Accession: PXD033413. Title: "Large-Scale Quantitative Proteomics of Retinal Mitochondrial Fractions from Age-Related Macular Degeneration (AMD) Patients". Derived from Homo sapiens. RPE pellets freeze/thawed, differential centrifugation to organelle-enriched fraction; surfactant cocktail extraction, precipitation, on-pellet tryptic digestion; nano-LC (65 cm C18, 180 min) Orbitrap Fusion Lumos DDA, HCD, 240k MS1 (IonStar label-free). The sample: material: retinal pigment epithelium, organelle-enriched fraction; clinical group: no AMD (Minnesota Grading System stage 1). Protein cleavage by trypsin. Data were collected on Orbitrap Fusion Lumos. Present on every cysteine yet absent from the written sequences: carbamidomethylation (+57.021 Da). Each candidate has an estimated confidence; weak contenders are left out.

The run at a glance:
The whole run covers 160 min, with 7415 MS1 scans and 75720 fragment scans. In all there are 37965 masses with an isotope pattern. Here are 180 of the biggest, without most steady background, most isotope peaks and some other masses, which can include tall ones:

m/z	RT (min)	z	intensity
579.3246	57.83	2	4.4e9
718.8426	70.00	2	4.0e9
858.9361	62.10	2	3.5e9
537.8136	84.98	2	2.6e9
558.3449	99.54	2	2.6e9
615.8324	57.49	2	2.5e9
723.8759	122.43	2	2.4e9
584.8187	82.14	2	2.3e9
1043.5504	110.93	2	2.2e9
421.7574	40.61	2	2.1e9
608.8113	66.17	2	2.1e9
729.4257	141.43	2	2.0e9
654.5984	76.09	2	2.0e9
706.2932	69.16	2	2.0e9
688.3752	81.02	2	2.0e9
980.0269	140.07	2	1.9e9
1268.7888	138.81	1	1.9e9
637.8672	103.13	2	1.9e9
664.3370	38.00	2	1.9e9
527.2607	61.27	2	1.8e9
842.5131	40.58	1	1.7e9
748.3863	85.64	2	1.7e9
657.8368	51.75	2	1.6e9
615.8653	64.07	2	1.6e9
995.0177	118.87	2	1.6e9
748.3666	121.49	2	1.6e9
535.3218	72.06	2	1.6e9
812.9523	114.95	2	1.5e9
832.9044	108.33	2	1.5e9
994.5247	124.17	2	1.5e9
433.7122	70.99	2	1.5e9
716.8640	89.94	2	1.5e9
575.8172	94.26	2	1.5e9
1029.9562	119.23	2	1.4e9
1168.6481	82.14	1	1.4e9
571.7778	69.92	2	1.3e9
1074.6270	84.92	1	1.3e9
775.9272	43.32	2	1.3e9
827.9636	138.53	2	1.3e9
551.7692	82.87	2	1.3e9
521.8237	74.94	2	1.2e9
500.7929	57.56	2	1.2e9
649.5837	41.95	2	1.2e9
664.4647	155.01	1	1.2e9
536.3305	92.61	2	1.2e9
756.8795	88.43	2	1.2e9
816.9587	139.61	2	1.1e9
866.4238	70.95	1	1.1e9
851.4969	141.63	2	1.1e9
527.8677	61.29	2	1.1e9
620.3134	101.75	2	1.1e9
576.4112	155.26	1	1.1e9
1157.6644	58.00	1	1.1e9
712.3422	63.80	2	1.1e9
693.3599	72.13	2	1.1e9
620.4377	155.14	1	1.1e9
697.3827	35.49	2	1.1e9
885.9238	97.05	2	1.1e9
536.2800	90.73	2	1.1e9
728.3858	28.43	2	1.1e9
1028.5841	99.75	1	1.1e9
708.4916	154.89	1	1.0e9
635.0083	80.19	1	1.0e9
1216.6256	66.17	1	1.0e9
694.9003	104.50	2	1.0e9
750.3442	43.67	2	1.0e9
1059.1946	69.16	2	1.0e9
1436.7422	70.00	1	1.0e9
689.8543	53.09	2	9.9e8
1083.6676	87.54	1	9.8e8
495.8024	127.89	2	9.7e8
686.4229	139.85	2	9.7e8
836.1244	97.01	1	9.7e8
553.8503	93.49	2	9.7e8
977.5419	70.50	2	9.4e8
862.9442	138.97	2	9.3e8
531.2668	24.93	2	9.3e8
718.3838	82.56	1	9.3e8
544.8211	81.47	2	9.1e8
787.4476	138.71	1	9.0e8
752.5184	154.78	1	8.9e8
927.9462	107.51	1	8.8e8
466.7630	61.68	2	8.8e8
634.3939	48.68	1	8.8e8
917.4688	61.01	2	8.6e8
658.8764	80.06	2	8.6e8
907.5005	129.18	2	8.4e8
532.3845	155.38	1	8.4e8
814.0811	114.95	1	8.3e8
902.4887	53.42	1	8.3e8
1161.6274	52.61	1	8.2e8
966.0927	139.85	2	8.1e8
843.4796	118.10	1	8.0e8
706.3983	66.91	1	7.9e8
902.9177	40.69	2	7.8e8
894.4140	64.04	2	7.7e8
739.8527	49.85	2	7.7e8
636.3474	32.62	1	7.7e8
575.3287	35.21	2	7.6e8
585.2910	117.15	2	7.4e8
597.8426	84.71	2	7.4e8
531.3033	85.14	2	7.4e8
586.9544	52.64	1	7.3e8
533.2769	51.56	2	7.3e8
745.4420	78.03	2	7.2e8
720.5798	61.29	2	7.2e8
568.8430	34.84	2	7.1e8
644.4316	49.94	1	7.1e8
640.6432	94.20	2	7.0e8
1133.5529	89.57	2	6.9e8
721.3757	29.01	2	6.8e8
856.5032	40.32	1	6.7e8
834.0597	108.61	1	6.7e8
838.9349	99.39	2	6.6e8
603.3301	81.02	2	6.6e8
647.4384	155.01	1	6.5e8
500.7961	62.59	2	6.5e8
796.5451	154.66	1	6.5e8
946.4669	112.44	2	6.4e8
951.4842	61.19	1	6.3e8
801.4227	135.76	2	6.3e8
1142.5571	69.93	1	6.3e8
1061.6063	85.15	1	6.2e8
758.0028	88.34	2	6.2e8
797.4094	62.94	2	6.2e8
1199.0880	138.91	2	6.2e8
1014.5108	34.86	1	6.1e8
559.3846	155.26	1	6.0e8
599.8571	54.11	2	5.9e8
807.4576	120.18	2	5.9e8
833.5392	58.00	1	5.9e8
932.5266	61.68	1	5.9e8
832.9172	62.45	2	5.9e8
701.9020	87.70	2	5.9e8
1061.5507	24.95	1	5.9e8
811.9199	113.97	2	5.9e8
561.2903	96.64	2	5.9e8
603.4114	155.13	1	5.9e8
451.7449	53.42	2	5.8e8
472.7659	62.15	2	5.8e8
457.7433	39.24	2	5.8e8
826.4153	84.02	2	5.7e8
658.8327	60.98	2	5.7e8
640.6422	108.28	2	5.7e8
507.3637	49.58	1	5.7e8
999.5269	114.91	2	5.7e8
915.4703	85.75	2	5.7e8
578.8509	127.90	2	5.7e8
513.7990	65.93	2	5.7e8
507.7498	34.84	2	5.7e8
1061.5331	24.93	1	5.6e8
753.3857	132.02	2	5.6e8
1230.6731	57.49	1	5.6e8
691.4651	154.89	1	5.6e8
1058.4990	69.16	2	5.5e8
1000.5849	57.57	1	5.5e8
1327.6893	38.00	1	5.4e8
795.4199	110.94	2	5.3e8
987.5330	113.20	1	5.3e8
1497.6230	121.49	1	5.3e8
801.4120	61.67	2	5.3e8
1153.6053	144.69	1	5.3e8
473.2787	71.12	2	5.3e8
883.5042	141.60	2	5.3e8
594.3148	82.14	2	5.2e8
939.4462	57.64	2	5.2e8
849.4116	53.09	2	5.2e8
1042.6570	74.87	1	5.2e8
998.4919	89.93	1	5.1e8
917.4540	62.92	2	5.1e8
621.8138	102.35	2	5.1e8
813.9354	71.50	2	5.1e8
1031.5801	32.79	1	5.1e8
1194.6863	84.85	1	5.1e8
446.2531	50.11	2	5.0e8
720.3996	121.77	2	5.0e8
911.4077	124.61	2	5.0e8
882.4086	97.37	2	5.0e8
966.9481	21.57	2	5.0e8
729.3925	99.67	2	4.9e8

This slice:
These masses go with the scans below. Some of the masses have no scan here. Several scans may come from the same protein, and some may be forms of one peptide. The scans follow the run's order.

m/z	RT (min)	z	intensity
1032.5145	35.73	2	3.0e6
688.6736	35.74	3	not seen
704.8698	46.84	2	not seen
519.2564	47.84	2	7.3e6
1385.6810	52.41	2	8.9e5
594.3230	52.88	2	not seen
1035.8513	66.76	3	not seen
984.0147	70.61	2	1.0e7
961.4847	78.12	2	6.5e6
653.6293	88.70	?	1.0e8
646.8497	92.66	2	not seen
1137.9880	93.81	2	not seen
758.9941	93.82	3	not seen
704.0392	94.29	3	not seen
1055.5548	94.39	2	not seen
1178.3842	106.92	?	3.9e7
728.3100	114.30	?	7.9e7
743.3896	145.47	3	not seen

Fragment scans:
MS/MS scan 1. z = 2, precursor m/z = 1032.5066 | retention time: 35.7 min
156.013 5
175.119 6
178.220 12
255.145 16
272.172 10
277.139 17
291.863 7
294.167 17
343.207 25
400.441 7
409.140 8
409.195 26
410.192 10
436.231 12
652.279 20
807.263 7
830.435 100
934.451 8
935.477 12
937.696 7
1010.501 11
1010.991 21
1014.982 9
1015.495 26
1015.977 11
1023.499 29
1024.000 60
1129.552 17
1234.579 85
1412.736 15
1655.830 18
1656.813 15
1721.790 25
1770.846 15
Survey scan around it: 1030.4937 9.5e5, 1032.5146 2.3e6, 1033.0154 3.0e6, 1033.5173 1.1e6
Rank 1: HRDGGEALVSPDGTVTEAPR 0.90
From: Adenosylhomocysteinase 3 (AHCYL2, Q96HN2)
Explained peaks: y8 at 830.435, b12 at 1234.579, parent-NH3^2 at 1024.000, parent-H2O^2 at 1023.499, b3 at 409.195, b17 at 1721.790, y3 at 343.207, b6 at 652.279, y17 at 1655.830, y11 at 1129.552, b2 at 294.167, b2-NH3 at 277.139, y2-NH3 at 255.145, y14 at 1412.736, y18 at 1770.846, b9 at 935.477, y2 at 272.172, y1 at 175.119

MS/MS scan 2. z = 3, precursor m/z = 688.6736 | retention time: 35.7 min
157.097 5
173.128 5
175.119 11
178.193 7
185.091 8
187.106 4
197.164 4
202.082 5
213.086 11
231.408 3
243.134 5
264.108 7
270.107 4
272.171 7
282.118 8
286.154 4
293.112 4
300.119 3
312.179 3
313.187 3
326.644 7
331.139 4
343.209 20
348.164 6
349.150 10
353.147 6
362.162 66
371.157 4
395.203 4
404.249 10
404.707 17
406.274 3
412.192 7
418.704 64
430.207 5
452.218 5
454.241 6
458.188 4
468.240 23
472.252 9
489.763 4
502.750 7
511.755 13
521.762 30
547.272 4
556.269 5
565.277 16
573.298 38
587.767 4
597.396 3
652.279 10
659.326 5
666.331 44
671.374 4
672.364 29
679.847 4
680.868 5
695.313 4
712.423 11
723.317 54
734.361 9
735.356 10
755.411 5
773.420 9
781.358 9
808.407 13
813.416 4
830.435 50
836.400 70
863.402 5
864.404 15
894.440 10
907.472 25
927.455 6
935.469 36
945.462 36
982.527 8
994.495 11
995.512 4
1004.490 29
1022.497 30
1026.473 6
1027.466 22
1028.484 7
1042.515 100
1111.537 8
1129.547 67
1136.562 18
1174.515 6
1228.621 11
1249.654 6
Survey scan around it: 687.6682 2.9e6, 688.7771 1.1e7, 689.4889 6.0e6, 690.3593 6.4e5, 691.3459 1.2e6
Same neutral mass as scan 1, at another charge and at about the same time. Recurring here: that scan's b6, b9, y1, y2, y3, y8 and y11.
Rank 1: HRDGGEALVSPDGTVTEAPR 0.99
From: Adenosylhomocysteinase 3 (AHCYL2, Q96HN2)
Explained peaks: y10 at 1042.515, b8 at 836.400, y11 at 1129.547, b7^2 at 362.162, b8^2 at 418.704, b7 at 723.317, y8 at 830.435, y5 at 573.298, b9 at 935.469, y9 at 945.462, b10 at 1022.497, y10^2 at 521.762, y6 at 672.364, b10-H2O at 1004.490, a9 at 907.472, b9^2 at 468.240, y3 at 343.209, y11^2 at 565.277, b10^2 at 511.755, a8 at 808.407, y12 at 1228.621, y1 at 175.119, int. PD at 213.086, b6 at 652.279, y4 at 472.252, y7 at 773.420, int. SP at 185.091, y11-H2O at 1111.537, b10-H2O^2 at 502.750, y2 at 272.171, b6^2 at 326.644, y9-H2O at 927.455, y4-H2O at 454.241, y5-NH3 at 556.269, y7-H2O at 755.411, int. SP-CO at 157.097, y8-NH3 at 813.416, int. VS at 187.106, int. PDG at 270.107, int. PDGT at 371.157, int. SPD at 300.119

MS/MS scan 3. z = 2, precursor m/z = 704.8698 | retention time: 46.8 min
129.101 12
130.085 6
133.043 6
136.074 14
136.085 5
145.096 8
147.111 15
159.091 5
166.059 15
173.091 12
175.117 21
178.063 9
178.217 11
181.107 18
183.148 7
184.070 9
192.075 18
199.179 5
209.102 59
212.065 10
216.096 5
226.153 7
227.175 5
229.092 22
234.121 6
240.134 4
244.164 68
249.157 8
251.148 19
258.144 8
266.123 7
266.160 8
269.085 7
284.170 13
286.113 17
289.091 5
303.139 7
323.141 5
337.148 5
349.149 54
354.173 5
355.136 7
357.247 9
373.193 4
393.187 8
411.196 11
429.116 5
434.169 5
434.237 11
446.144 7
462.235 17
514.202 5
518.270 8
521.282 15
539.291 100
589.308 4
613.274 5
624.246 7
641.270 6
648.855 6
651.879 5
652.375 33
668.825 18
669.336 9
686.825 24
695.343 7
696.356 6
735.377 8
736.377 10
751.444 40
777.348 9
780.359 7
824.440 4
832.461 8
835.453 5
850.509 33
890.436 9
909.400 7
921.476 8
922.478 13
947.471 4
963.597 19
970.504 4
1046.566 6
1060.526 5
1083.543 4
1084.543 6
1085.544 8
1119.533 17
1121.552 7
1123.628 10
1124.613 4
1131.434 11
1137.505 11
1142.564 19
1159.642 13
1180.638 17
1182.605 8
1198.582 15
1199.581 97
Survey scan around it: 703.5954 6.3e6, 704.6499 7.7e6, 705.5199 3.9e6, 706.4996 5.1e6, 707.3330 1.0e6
Rank 1: NNGCLVVLPGTHK 0.99
From: Phytanoyl-CoA dioxygenase, peroxisomal (PHYH, O14832)
Explained peaks: y5 at 539.291, y7 at 751.444, y6 at 652.375, y8 at 850.509, b2 at 229.092, y9 at 963.597, y11 at 1180.638, b3 at 286.113, y1 at 147.111, y5-H2O at 521.282, y2 at 284.170, y1-H2O at 129.101, y10 at 1123.628, b2-NH3 at 212.065, int. PGTH at 393.187, y2-H2O at 266.160, b4 at 446.144, b3-NH3 at 269.085, C(cam) immonium at 133.043, y1-NH3 at 130.085, parent-NH3^2 at 696.356, b6-NH3 at 641.270, b4-NH3 at 429.116

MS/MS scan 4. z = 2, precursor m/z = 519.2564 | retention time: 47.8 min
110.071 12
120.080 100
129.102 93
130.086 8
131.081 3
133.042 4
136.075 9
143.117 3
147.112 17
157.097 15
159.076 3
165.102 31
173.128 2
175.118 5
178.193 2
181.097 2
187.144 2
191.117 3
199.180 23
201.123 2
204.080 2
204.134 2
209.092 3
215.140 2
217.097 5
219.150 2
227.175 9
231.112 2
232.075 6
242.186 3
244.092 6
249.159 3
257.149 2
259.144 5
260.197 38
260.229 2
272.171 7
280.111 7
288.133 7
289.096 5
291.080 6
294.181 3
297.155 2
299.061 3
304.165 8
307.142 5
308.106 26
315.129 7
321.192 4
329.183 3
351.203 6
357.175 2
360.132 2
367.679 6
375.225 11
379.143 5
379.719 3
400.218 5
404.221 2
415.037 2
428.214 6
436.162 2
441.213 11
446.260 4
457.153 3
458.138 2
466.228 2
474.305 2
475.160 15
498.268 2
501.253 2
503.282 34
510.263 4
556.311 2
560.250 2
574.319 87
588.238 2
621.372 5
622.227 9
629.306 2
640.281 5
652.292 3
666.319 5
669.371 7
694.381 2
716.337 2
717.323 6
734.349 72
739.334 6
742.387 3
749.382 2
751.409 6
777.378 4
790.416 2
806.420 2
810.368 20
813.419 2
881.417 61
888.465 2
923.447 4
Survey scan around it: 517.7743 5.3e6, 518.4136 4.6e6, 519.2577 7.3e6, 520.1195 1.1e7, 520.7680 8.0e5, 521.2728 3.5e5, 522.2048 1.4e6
Rank 1: GVFCAGADLK 0.99
From: Enoyl-CoA hydratase domain-containing protein 2, mitochondrial (ECHDC2, Q86YB7)
Explained peaks: F immonium at 120.080, a2 at 129.102, y6 at 574.319, y7 at 734.349, y8 at 881.417, y2 at 260.197, y5 at 503.282, int. FC at 308.106, y1 at 147.112, b2 at 157.097, y8^2 at 441.213, y3 at 375.225, b3 at 304.165, y1-NH3 at 130.086, int. FC-CO at 280.111, int. AGAD at 315.129, y7-NH3 at 717.323, y7^2 at 367.679, int. GAD at 244.092, int. CA at 232.075, int. FCA at 379.143, int. CAG at 289.096, C(cam) immonium at 133.042, y4 at 446.260, y2-H2O at 242.186, int. CA-CO at 204.080, int. GADL at 357.175, y6-H2O at 556.311, y7-H2O at 716.337, int. FCAG at 436.162, int. CAGA at 360.132

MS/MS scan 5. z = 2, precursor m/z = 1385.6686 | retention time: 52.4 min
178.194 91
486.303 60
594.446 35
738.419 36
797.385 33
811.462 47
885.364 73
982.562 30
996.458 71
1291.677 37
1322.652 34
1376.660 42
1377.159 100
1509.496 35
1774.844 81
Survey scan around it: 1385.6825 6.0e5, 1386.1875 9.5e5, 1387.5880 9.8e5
Rank 1: KPEASGPEAEPCPELHTEPVEPLTR 0.60
From: WD repeat-containing protein 91 (WDR91, A4D1P6), if the peptide is right
Explained peaks: parent-NH3^2 at 1377.159, y15 at 1774.844, b10 at 996.458, y4 at 486.303, y7 at 811.462, parent-H2O^2 at 1376.660, y11 at 1291.677

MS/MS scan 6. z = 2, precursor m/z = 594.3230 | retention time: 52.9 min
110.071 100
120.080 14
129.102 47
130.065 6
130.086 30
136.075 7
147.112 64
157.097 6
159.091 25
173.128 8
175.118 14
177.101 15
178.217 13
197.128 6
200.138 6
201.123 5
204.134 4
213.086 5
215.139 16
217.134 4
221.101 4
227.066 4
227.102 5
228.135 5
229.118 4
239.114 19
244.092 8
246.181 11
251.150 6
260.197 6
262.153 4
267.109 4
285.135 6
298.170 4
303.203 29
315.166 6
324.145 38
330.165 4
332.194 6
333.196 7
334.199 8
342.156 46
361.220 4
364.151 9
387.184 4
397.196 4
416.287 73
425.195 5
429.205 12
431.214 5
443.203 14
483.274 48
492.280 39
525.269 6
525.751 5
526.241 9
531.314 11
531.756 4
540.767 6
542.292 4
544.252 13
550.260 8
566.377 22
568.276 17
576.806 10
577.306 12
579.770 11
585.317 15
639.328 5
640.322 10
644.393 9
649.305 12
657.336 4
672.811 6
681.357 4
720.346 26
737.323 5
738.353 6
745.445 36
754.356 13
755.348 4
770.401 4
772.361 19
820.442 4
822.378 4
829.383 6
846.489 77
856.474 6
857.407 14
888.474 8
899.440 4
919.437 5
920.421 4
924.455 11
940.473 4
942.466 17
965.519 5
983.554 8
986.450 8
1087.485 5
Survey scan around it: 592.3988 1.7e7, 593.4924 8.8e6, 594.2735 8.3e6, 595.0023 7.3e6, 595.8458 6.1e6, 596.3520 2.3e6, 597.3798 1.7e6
Rank 1: GFHTTIDIGVK 0.99
From: Calponin-3 (CNN3, Q15417)
Explained peaks: H immonium at 110.071, y8 at 846.489, y4 at 416.287, y1 at 147.112, y9-H2O^2 at 483.274, y1-H2O at 129.102, b3 at 342.156, y9^2 at 492.280, b3-H2O at 324.145, y7 at 745.445, y1-NH3 at 130.086, y3 at 303.203, b7 at 772.361, int. HT at 239.114, b9 at 942.466, int. TI at 215.139, a2 at 177.101, parent-H2O^2 at 585.317, F immonium at 120.080, b4 at 443.203, b7-H2O at 754.356, b5 at 544.252, b9-H2O at 924.455, y2 at 246.181, y5 at 531.314, b5-H2O at 526.241, y6 at 644.393, y9 at 983.554, int. TI-H2O at 197.128, int. FH at 285.135, int. GV at 157.097, b6-H2O at 639.328, int. ID-CO at 201.123, b4-H2O at 425.195, int. TTID at 431.214, int. ID at 229.118, int. HT-H2O at 221.101, int. TID at 330.165, b6 at 657.336

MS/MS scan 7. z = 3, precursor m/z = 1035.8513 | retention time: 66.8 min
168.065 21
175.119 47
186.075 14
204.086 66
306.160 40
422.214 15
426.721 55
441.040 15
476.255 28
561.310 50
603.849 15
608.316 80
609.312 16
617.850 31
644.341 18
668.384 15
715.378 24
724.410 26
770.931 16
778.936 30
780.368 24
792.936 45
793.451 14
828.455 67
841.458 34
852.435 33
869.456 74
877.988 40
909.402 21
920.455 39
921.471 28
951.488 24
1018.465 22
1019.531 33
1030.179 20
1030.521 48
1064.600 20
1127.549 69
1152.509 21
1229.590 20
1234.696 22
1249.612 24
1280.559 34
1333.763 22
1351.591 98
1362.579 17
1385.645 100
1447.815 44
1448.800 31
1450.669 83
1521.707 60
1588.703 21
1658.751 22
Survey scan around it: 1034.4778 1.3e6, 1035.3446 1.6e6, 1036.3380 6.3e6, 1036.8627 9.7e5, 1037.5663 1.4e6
Rank 1: RLSGTEAHVLGLVNHAVAQNEEGDAAYQR 0.99
From: Enoyl-CoA hydratase domain-containing protein 2, mitochondrial (ECHDC2, Q86YB7)
Explained peaks: y12 at 1351.591, y13 at 1450.669, y5 at 608.316, y21^2 at 1127.549, b16^2 at 828.455, y14 at 1521.707, b8^2 at 426.721, b11^2 at 561.310, parent-NH3^3 isotope at 1030.521, y1 at 175.119, b15^2 at 792.936, b14 at 1447.815, b17^2 at 877.988, y11 at 1280.559, b8 at 852.435, b12^2 at 617.850, b9^2 at 476.255, b14^2 at 724.410, y7 at 780.368, b9 at 951.488, b24^2 at 1249.612, b7 at 715.378, b13 at 1333.763, b12 at 1234.696, y15 at 1658.751, y10 at 1152.509, y8 at 909.402, b10 at 1064.600, parent-NH3^3 at 1030.179, b6 at 644.341, int. VNHA at 422.214

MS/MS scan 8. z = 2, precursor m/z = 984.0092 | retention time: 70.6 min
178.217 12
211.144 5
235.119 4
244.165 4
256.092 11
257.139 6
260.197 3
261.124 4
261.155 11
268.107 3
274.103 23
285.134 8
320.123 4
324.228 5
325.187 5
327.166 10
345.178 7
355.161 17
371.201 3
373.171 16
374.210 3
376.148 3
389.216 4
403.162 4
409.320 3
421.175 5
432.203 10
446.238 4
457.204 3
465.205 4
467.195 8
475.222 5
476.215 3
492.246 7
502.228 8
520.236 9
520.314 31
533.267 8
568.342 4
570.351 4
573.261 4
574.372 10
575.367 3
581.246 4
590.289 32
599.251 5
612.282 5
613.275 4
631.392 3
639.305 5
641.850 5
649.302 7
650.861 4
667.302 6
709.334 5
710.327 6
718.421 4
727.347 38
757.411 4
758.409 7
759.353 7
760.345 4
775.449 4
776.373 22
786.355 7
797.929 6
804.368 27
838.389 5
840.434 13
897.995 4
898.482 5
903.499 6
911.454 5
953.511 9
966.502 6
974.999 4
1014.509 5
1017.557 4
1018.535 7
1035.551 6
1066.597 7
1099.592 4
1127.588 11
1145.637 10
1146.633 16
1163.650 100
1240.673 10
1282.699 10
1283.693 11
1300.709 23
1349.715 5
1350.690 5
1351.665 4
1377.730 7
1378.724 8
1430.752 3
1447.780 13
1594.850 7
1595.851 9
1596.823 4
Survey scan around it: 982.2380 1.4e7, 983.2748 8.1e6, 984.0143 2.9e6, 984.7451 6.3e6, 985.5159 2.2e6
Rank 1: GDTVFFHPLLIHGSGQNK 0.99
From: Phytanoyl-CoA dioxygenase, peroxisomal (PHYH, O14832)
Explained peaks: y11 at 1163.650, y7 at 727.347, y6 at 590.289, b7 at 804.368, y12 at 1300.709, b3 at 274.103, a7 at 776.373, b4-H2O at 355.161, b4 at 373.171, y11-NH3 at 1146.633, y13 at 1447.780, y8 at 840.434, b3-H2O at 256.092, y12-NH3 at 1283.693, b10 at 1127.588, y2 at 261.155, int. FFH at 432.203, int. PLLIH at 574.372, b11 at 1240.673, y11-H2O at 1145.637, y12-H2O at 1282.699, y14 isotope at 1595.851, b5 at 520.236, y9 at 953.511, b12 isotope at 1378.724, b5-H2O at 502.228, int. FH at 285.134, y5 at 533.267, y10 at 1066.597, b12 at 1377.730, b7-H2O at 786.355, b6-H2O at 649.302, a5 at 492.246, y14 at 1594.850, a4 at 345.178, y7-NH3 at 710.327, y14^2 at 797.929, b6 at 667.302, int. FH-CO at 257.139, y7-H2O at 709.334, b9 at 1014.509, int. PL at 211.144, int. PLL at 324.228, y12-H2O^2 at 641.850, y12^2 at 650.861, parent-H2O^2 at 974.999, y6-NH3 at 573.261, y4 at 446.238, a10 at 1099.592, int. HP at 235.119, y3 at 389.216, y16^2 at 897.995, y13-NH3 at 1430.752, int. PLLIHG at 631.392, y3-H2O at 371.201

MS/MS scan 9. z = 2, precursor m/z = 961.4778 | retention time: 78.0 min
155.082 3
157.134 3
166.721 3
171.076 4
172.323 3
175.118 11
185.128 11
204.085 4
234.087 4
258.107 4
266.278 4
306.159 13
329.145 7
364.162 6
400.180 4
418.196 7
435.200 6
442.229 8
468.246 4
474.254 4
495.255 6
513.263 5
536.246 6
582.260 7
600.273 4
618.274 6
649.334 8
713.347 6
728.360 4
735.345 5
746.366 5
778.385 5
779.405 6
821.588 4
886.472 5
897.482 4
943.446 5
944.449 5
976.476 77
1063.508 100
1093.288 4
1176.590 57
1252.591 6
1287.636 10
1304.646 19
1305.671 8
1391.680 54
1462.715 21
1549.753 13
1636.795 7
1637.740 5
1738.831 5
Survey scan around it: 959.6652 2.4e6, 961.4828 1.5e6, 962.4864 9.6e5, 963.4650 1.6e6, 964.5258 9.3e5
Rank 1: IATSSASQLSPTELTEMR 0.99
From: Large ribosomal subunit protein mL39 (MRPL39, Q9NYK5)
Explained peaks: y9 at 1063.508, y8 at 976.476, y10 at 1176.590, y12 at 1391.680, y13 at 1462.715, y11 at 1304.646, y2 at 306.159, y14 at 1549.753, b2 at 185.128, y1 at 175.118, b5-H2O at 442.229, y5 at 649.334, y15 at 1636.795, y4 at 536.246, y3 at 435.200, b6-H2O at 513.263, b8 at 746.366, b8-H2O at 728.360, a2 at 157.134

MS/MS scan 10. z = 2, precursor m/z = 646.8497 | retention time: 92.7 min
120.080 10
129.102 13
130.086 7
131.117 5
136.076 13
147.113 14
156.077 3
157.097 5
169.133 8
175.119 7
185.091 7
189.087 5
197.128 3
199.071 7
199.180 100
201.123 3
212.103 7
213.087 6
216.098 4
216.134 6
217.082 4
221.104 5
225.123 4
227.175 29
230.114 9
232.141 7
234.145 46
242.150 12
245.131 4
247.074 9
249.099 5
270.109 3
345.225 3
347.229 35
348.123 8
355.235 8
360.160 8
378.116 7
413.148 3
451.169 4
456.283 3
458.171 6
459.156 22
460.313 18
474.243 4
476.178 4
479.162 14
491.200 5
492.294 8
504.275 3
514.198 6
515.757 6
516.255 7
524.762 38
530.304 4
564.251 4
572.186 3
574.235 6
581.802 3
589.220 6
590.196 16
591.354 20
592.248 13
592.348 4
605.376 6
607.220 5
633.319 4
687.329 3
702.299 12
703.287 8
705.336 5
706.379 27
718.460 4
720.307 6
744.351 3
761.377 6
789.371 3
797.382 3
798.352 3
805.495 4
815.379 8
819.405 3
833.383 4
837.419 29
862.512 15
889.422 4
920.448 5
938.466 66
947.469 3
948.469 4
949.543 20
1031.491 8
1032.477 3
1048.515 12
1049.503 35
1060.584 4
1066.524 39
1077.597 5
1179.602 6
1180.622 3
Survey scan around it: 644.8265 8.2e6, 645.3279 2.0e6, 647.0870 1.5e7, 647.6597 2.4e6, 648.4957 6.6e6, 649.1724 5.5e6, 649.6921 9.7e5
Rank 1: LLQTMDMIISK 0.99
From: Golgi pH regulator A (GPR89A, B7ZAQ6)
Explained peaks: a2 at 199.180, y8 at 938.466, y2 at 234.145, y9 at 1066.524, y9-H2O^2 at 524.762, y3 at 347.229, y9-NH3 at 1049.503, b2 at 227.175, y7 at 837.419, y6 at 706.379, y5 at 591.354, y4 at 460.313, y1 at 147.113, int. TMDM at 479.162, y1-H2O at 129.102, int. LQ at 242.150, y9-H2O at 1048.515, int. MD at 247.074, int. QT at 230.114, int. DMI at 360.160, b3 at 355.235, int. TMD at 348.123, b7-H2O at 815.379, int. QT-H2O at 212.103, y1-NH3 at 130.086, int. MDM at 378.116, y10 at 1179.602, y2-H2O at 216.134, int. MDMI at 491.200, b7 at 833.383, int. QTMD at 476.178, int. MI at 245.131, int. IS at 201.123, y7-H2O at 819.405, b4 at 456.283

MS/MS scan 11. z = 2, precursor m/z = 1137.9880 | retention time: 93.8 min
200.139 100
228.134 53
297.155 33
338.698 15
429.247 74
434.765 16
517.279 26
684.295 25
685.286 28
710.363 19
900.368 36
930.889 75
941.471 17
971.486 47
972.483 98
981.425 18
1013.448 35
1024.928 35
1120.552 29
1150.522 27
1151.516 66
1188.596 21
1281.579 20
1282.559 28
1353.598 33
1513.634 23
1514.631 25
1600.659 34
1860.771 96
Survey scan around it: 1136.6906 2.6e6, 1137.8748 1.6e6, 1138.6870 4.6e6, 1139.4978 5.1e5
Rank 1: NISTPYSCAMHLSEWYCR 0.90
From: Large ribosomal subunit protein mL39 (MRPL39, Q9NYK5)
Explained peaks: a2 at 200.139, b2 at 228.134, y6 at 900.368, y7 at 1013.448, b3-H2O at 297.155, y8 at 1150.522, y4 at 684.295

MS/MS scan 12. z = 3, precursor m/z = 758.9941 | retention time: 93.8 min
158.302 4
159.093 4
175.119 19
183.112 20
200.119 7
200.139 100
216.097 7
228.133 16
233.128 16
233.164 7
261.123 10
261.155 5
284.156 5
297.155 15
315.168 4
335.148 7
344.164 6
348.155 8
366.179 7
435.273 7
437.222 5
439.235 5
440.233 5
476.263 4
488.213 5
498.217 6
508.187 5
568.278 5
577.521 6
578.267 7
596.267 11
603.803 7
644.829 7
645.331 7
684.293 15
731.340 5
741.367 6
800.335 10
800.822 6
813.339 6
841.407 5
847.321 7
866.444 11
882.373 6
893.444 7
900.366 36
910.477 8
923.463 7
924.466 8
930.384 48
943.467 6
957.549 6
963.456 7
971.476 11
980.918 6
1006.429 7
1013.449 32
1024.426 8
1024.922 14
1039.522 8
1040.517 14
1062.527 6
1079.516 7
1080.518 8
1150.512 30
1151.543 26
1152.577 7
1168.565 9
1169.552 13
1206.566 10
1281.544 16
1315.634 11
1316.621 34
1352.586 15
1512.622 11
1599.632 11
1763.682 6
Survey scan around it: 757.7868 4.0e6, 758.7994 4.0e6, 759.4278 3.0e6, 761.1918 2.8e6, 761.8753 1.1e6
The same neutral mass as scan 11, at another charge and at about the same time. Recurring here: that scan's b2, y4, y6, y7 and y8.
Rank 1: NISTPYSCAMHLSEWYCR 0.99
From: Large ribosomal subunit protein mL39 (MRPL39, Q9NYK5)
Explained peaks: a2 at 200.139, y14^2 at 930.384, y6 at 900.366, y7 at 1013.449, y8 at 1150.512, y1 at 175.119, y9 at 1281.544, int. PY-CO at 233.128, b2 at 228.133, y10 at 1352.586, y4 at 684.293, b3-H2O at 297.155, y16^2 isotope at 1024.922, y12 at 1599.632, y11 at 1512.622, int. PY at 261.123, y12^2 at 800.335, y16^2 at 1024.426, int. PYS at 348.155, y2 at 335.148, y6-H2O at 882.373, y15^2 at 980.918, y3 at 498.217, y5 at 813.339, int. PYSC at 508.187, b3 at 315.168, W immonium at 159.093

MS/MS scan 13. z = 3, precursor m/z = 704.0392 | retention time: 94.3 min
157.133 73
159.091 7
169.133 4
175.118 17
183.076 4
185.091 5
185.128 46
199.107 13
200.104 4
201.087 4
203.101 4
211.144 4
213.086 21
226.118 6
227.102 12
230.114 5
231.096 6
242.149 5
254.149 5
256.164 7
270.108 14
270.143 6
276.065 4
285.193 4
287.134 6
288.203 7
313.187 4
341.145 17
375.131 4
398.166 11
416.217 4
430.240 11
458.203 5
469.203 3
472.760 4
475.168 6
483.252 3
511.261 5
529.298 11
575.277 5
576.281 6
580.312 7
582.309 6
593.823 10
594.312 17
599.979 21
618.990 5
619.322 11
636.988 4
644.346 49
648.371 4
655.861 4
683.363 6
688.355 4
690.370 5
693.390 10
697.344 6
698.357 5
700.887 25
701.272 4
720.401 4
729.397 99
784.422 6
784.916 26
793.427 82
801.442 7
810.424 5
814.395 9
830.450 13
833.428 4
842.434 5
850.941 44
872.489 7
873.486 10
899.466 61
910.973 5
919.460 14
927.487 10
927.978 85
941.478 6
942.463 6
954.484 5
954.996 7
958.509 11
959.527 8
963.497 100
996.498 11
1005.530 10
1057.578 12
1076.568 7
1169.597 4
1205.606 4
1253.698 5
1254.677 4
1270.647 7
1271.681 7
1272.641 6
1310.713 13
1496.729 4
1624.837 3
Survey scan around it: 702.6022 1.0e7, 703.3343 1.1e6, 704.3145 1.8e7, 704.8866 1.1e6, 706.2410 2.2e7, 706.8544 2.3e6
Rank 1: ALAGPDQGITEILMNRPSAR 0.99
From: Enoyl-CoA hydratase domain-containing protein 2, mitochondrial (ECHDC2, Q86YB7)
Explained peaks: y18^2 at 963.497, y13^2 at 729.397, y17^2 at 927.978, y14^2 at 793.427, a2 at 157.133, y16^2 at 899.466, y11^2 at 644.346, b2 at 185.128, y15^2 at 850.941, y14-NH3^2 at 784.916, y12^2 at 700.887, int. PD at 213.086, y1 at 175.118, int. PDQ at 341.145, int. GPD at 270.108, y17-NH3^2 at 919.460, y4 at 430.240, y9^2 at 529.298, int. GPDQ at 398.166, y17^3 isotope at 619.322, y8-NH3 at 927.487, y10^2 at 593.823, y7-NH3 at 814.395, b3 at 256.164, y11-NH3 at 1270.647, y6-NH3 at 683.363, int. TE at 231.096, y14-H2O^2 at 784.422, int. AGP at 226.118, y15-NH3^2 at 842.434, y17^3 at 618.990, parent-NH3^3 at 698.357, int. PS at 185.091, y18-H2O^2 at 954.484, int. LAG at 242.149, y7^2 at 416.217, y10-NH3 at 1169.597, a4 at 285.193, int. TE-CO at 203.101, y8^2 at 472.760, b4 at 313.187, y13-H2O^2 at 720.401

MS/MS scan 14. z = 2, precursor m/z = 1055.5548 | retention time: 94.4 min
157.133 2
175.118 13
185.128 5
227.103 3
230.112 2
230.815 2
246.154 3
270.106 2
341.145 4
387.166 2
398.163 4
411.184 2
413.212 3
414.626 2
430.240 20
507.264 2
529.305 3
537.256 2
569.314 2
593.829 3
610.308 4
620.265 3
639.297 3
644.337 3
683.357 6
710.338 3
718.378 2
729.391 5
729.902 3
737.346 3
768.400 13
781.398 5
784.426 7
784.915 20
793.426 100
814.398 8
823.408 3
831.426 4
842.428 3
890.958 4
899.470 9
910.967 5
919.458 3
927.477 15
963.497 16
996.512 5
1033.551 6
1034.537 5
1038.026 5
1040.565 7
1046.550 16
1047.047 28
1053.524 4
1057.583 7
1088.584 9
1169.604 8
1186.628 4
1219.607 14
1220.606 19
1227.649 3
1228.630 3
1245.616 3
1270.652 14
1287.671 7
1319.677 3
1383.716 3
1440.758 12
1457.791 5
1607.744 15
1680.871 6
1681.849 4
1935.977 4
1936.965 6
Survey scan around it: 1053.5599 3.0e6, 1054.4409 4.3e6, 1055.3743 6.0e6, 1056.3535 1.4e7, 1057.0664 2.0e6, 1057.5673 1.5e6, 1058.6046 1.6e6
The same neutral mass as scan 13, at another charge and at about the same time. The peaks in common include that scan's y1, y4, y10^2, y11^2, y13^2, y14^2, y16^2 and y18^2.
Rank 1: ALAGPDQGITEILMNRPSAR 0.99
From: Enoyl-CoA hydratase domain-containing protein 2, mitochondrial (ECHDC2, Q86YB7)
Explained peaks: y14^2 at 793.426, parent-NH3^2 at 1047.047, y14-NH3^2 at 784.915, y4 at 430.240, y18^2 at 963.497, parent-H2O^2 at 1046.550, y8-NH3 at 927.477, y11-NH3 at 1270.652, y1 at 175.118, y13-NH3 at 1440.758, y16^2 at 899.470, y10-NH3 at 1169.604, y7-NH3 at 814.398, y9-NH3 at 1040.565, y11 at 1287.671, y14-H2O^2 at 784.426, y9 at 1057.583, y6-NH3 at 683.357, b16 at 1680.871, b19 isotope at 1936.965, y13^2 at 729.391, b2 at 185.128, y13 at 1457.791, y16-NH3^2 at 890.958, int. PDQ at 341.145, b11 at 1053.524, y10 at 1186.628, b19 at 1935.977, y7 at 831.426, int. GPDQ at 398.163, y17-NH3^2 at 919.458, y2 at 246.154, y15-NH3^2 at 842.428, y12-NH3 at 1383.716, y4-NH3 at 413.212, b8 at 710.338, y11^2 at 644.337, y10^2 at 593.829, b6-H2O at 507.264, int. GPD at 270.106, y5-NH3 at 569.314, a2 at 157.133

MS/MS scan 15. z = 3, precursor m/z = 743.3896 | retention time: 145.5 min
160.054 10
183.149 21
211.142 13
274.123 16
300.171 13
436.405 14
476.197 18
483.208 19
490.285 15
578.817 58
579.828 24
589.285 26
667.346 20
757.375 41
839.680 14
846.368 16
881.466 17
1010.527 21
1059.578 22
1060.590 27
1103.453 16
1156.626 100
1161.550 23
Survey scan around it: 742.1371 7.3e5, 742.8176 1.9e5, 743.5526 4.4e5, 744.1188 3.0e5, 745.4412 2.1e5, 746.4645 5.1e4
Rank 1: ICMAIPAMAIPPLIMDTLEK 0.90
From: Sideroflexin-3 (SFXN3, Q9BWM7)
Explained peaks: y10 at 1156.626, y10^2 at 578.817, b7 at 757.375, y9 isotope at 1060.590, b5 at 589.285, y9 at 1059.578, int. IP-CO at 183.149, int. PPLIMD at 667.346, b4 at 476.197, b2 at 274.123, y4 at 490.285, int. IP at 211.142

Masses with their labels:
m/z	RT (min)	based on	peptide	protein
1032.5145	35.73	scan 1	HRDGGEALVSPDGTVTEAPR	AHCYL2
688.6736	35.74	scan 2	HRDGGEALVSPDGTVTEAPR	AHCYL2
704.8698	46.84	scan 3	NNGCLVVLPGTHK	PHYH
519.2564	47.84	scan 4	GVFCAGADLK	ECHDC2
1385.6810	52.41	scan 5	KPEASGPEAEPCPELHTEPVEPLTR (uncertain)	WDR91, if the peptide is right
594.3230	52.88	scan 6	GFHTTIDIGVK	CNN3
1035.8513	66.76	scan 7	RLSGTEAHVLGLVNHAVAQNEEGDAAYQR	ECHDC2
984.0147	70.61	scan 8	GDTVFFHPLLIHGSGQNK	PHYH
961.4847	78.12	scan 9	IATSSASQLSPTELTEMR	MRPL39
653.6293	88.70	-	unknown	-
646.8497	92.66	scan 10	LLQTMDMIISK	GPR89A
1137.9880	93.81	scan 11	NISTPYSCAMHLSEWYCR	MRPL39
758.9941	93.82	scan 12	NISTPYSCAMHLSEWYCR	MRPL39
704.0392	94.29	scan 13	ALAGPDQGITEILMNRPSAR	ECHDC2
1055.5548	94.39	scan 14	ALAGPDQGITEILMNRPSAR	ECHDC2
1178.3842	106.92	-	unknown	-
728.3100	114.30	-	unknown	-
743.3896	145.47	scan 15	ICMAIPAMAIPPLIMDTLEK	SFXN3

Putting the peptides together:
- Scans 3 and 8: 2 peptides of Phytanoyl-CoA dioxygenase, peroxisomal (PHYH, O14832). These scans cover residues 202-214 and 253-270 of its 338 residues.
- Scans 4, 7, 13 and 14: 3 peptides of Enoyl-CoA hydratase domain-containing protein 2, mitochondrial (ECHDC2, Q86YB7). These scans cover residues 34-53, 88-97 and 195-223 of its 292 residues.
- Scans 9, 11 and 12: 2 peptides of Large ribosomal subunit protein mL39 (MRPL39, Q9NYK5). These scans cover residues 27-44 and 84-101 of its 338 residues.